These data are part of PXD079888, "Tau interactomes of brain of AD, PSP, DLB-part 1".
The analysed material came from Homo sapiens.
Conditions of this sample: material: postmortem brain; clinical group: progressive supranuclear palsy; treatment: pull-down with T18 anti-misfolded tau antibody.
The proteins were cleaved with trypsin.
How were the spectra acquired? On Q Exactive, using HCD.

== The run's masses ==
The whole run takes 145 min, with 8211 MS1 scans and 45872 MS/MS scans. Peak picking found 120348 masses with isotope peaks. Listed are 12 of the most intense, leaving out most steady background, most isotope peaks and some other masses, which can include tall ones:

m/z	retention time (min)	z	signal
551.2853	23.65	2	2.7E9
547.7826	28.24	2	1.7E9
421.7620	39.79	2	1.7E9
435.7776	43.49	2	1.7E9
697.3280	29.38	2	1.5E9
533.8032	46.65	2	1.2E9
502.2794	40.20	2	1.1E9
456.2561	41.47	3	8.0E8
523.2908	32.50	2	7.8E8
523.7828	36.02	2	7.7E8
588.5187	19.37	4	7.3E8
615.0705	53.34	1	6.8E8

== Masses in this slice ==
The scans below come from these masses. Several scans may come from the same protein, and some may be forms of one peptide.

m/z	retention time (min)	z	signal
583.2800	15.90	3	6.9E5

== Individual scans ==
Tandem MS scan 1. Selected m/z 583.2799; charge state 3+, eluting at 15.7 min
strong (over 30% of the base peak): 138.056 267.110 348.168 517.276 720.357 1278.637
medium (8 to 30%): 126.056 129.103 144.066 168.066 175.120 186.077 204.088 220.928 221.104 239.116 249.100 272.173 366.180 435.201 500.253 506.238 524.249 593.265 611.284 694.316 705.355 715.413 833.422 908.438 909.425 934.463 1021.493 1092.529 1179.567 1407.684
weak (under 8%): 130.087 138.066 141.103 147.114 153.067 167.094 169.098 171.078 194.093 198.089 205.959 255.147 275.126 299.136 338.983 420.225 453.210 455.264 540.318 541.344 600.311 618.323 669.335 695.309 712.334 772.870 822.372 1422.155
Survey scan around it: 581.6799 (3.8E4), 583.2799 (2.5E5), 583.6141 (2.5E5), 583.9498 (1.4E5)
Annotated peaks:
175.120,y1 +R
420.225,y4 +ASS
517.276,y5 +P
618.323,y6 +T
705.355,y7 +S
833.422,y8 +Q
934.463,y9 +T
1021.493,y10 +S
1092.529,y11 +A
1179.567,y12 +S
1278.637,y13 +V
1407.684,y14 +E
267.110,b2 +HE
366.180,b3 +V
453.210,b4 +S
524.249,b5 +A
611.284,b6 +S
712.334,b7 +T
500.253,y5-NH3
600.311,y6-H2O
249.100,b2-H2O
348.168,b3-H2O
435.201,b4-H2O
506.238,b5-H2O
593.265,b6-H2O
694.316,b7-H2O
822.372,b8-H2O
239.116,a2
138.056,oxonium HexNAc fragment
144.066,oxonium HexNAc fragment
168.066,oxonium HexNAc-2H2O
186.077,oxonium HexNAc-H2O
204.088,oxonium HexNAc
772.870,Y0 2+
141.103,PA-CO internal
169.098,PA internal
Interpretation: HEVSASTQSTPASSR with O-linked sugar of composition HexNAc1 (+203.079 Da); the site is not settled
Confidence in the match: 0.90
Protein: Spectrin beta chain, non-erythrocytic 1 (SPTBN1, Q01082)

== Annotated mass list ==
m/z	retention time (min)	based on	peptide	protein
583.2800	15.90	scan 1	HEVSASTQSTPASSR plus O-linked sugar of composition HexNAc1 (+203.079 Da), site not determined	SPTBN1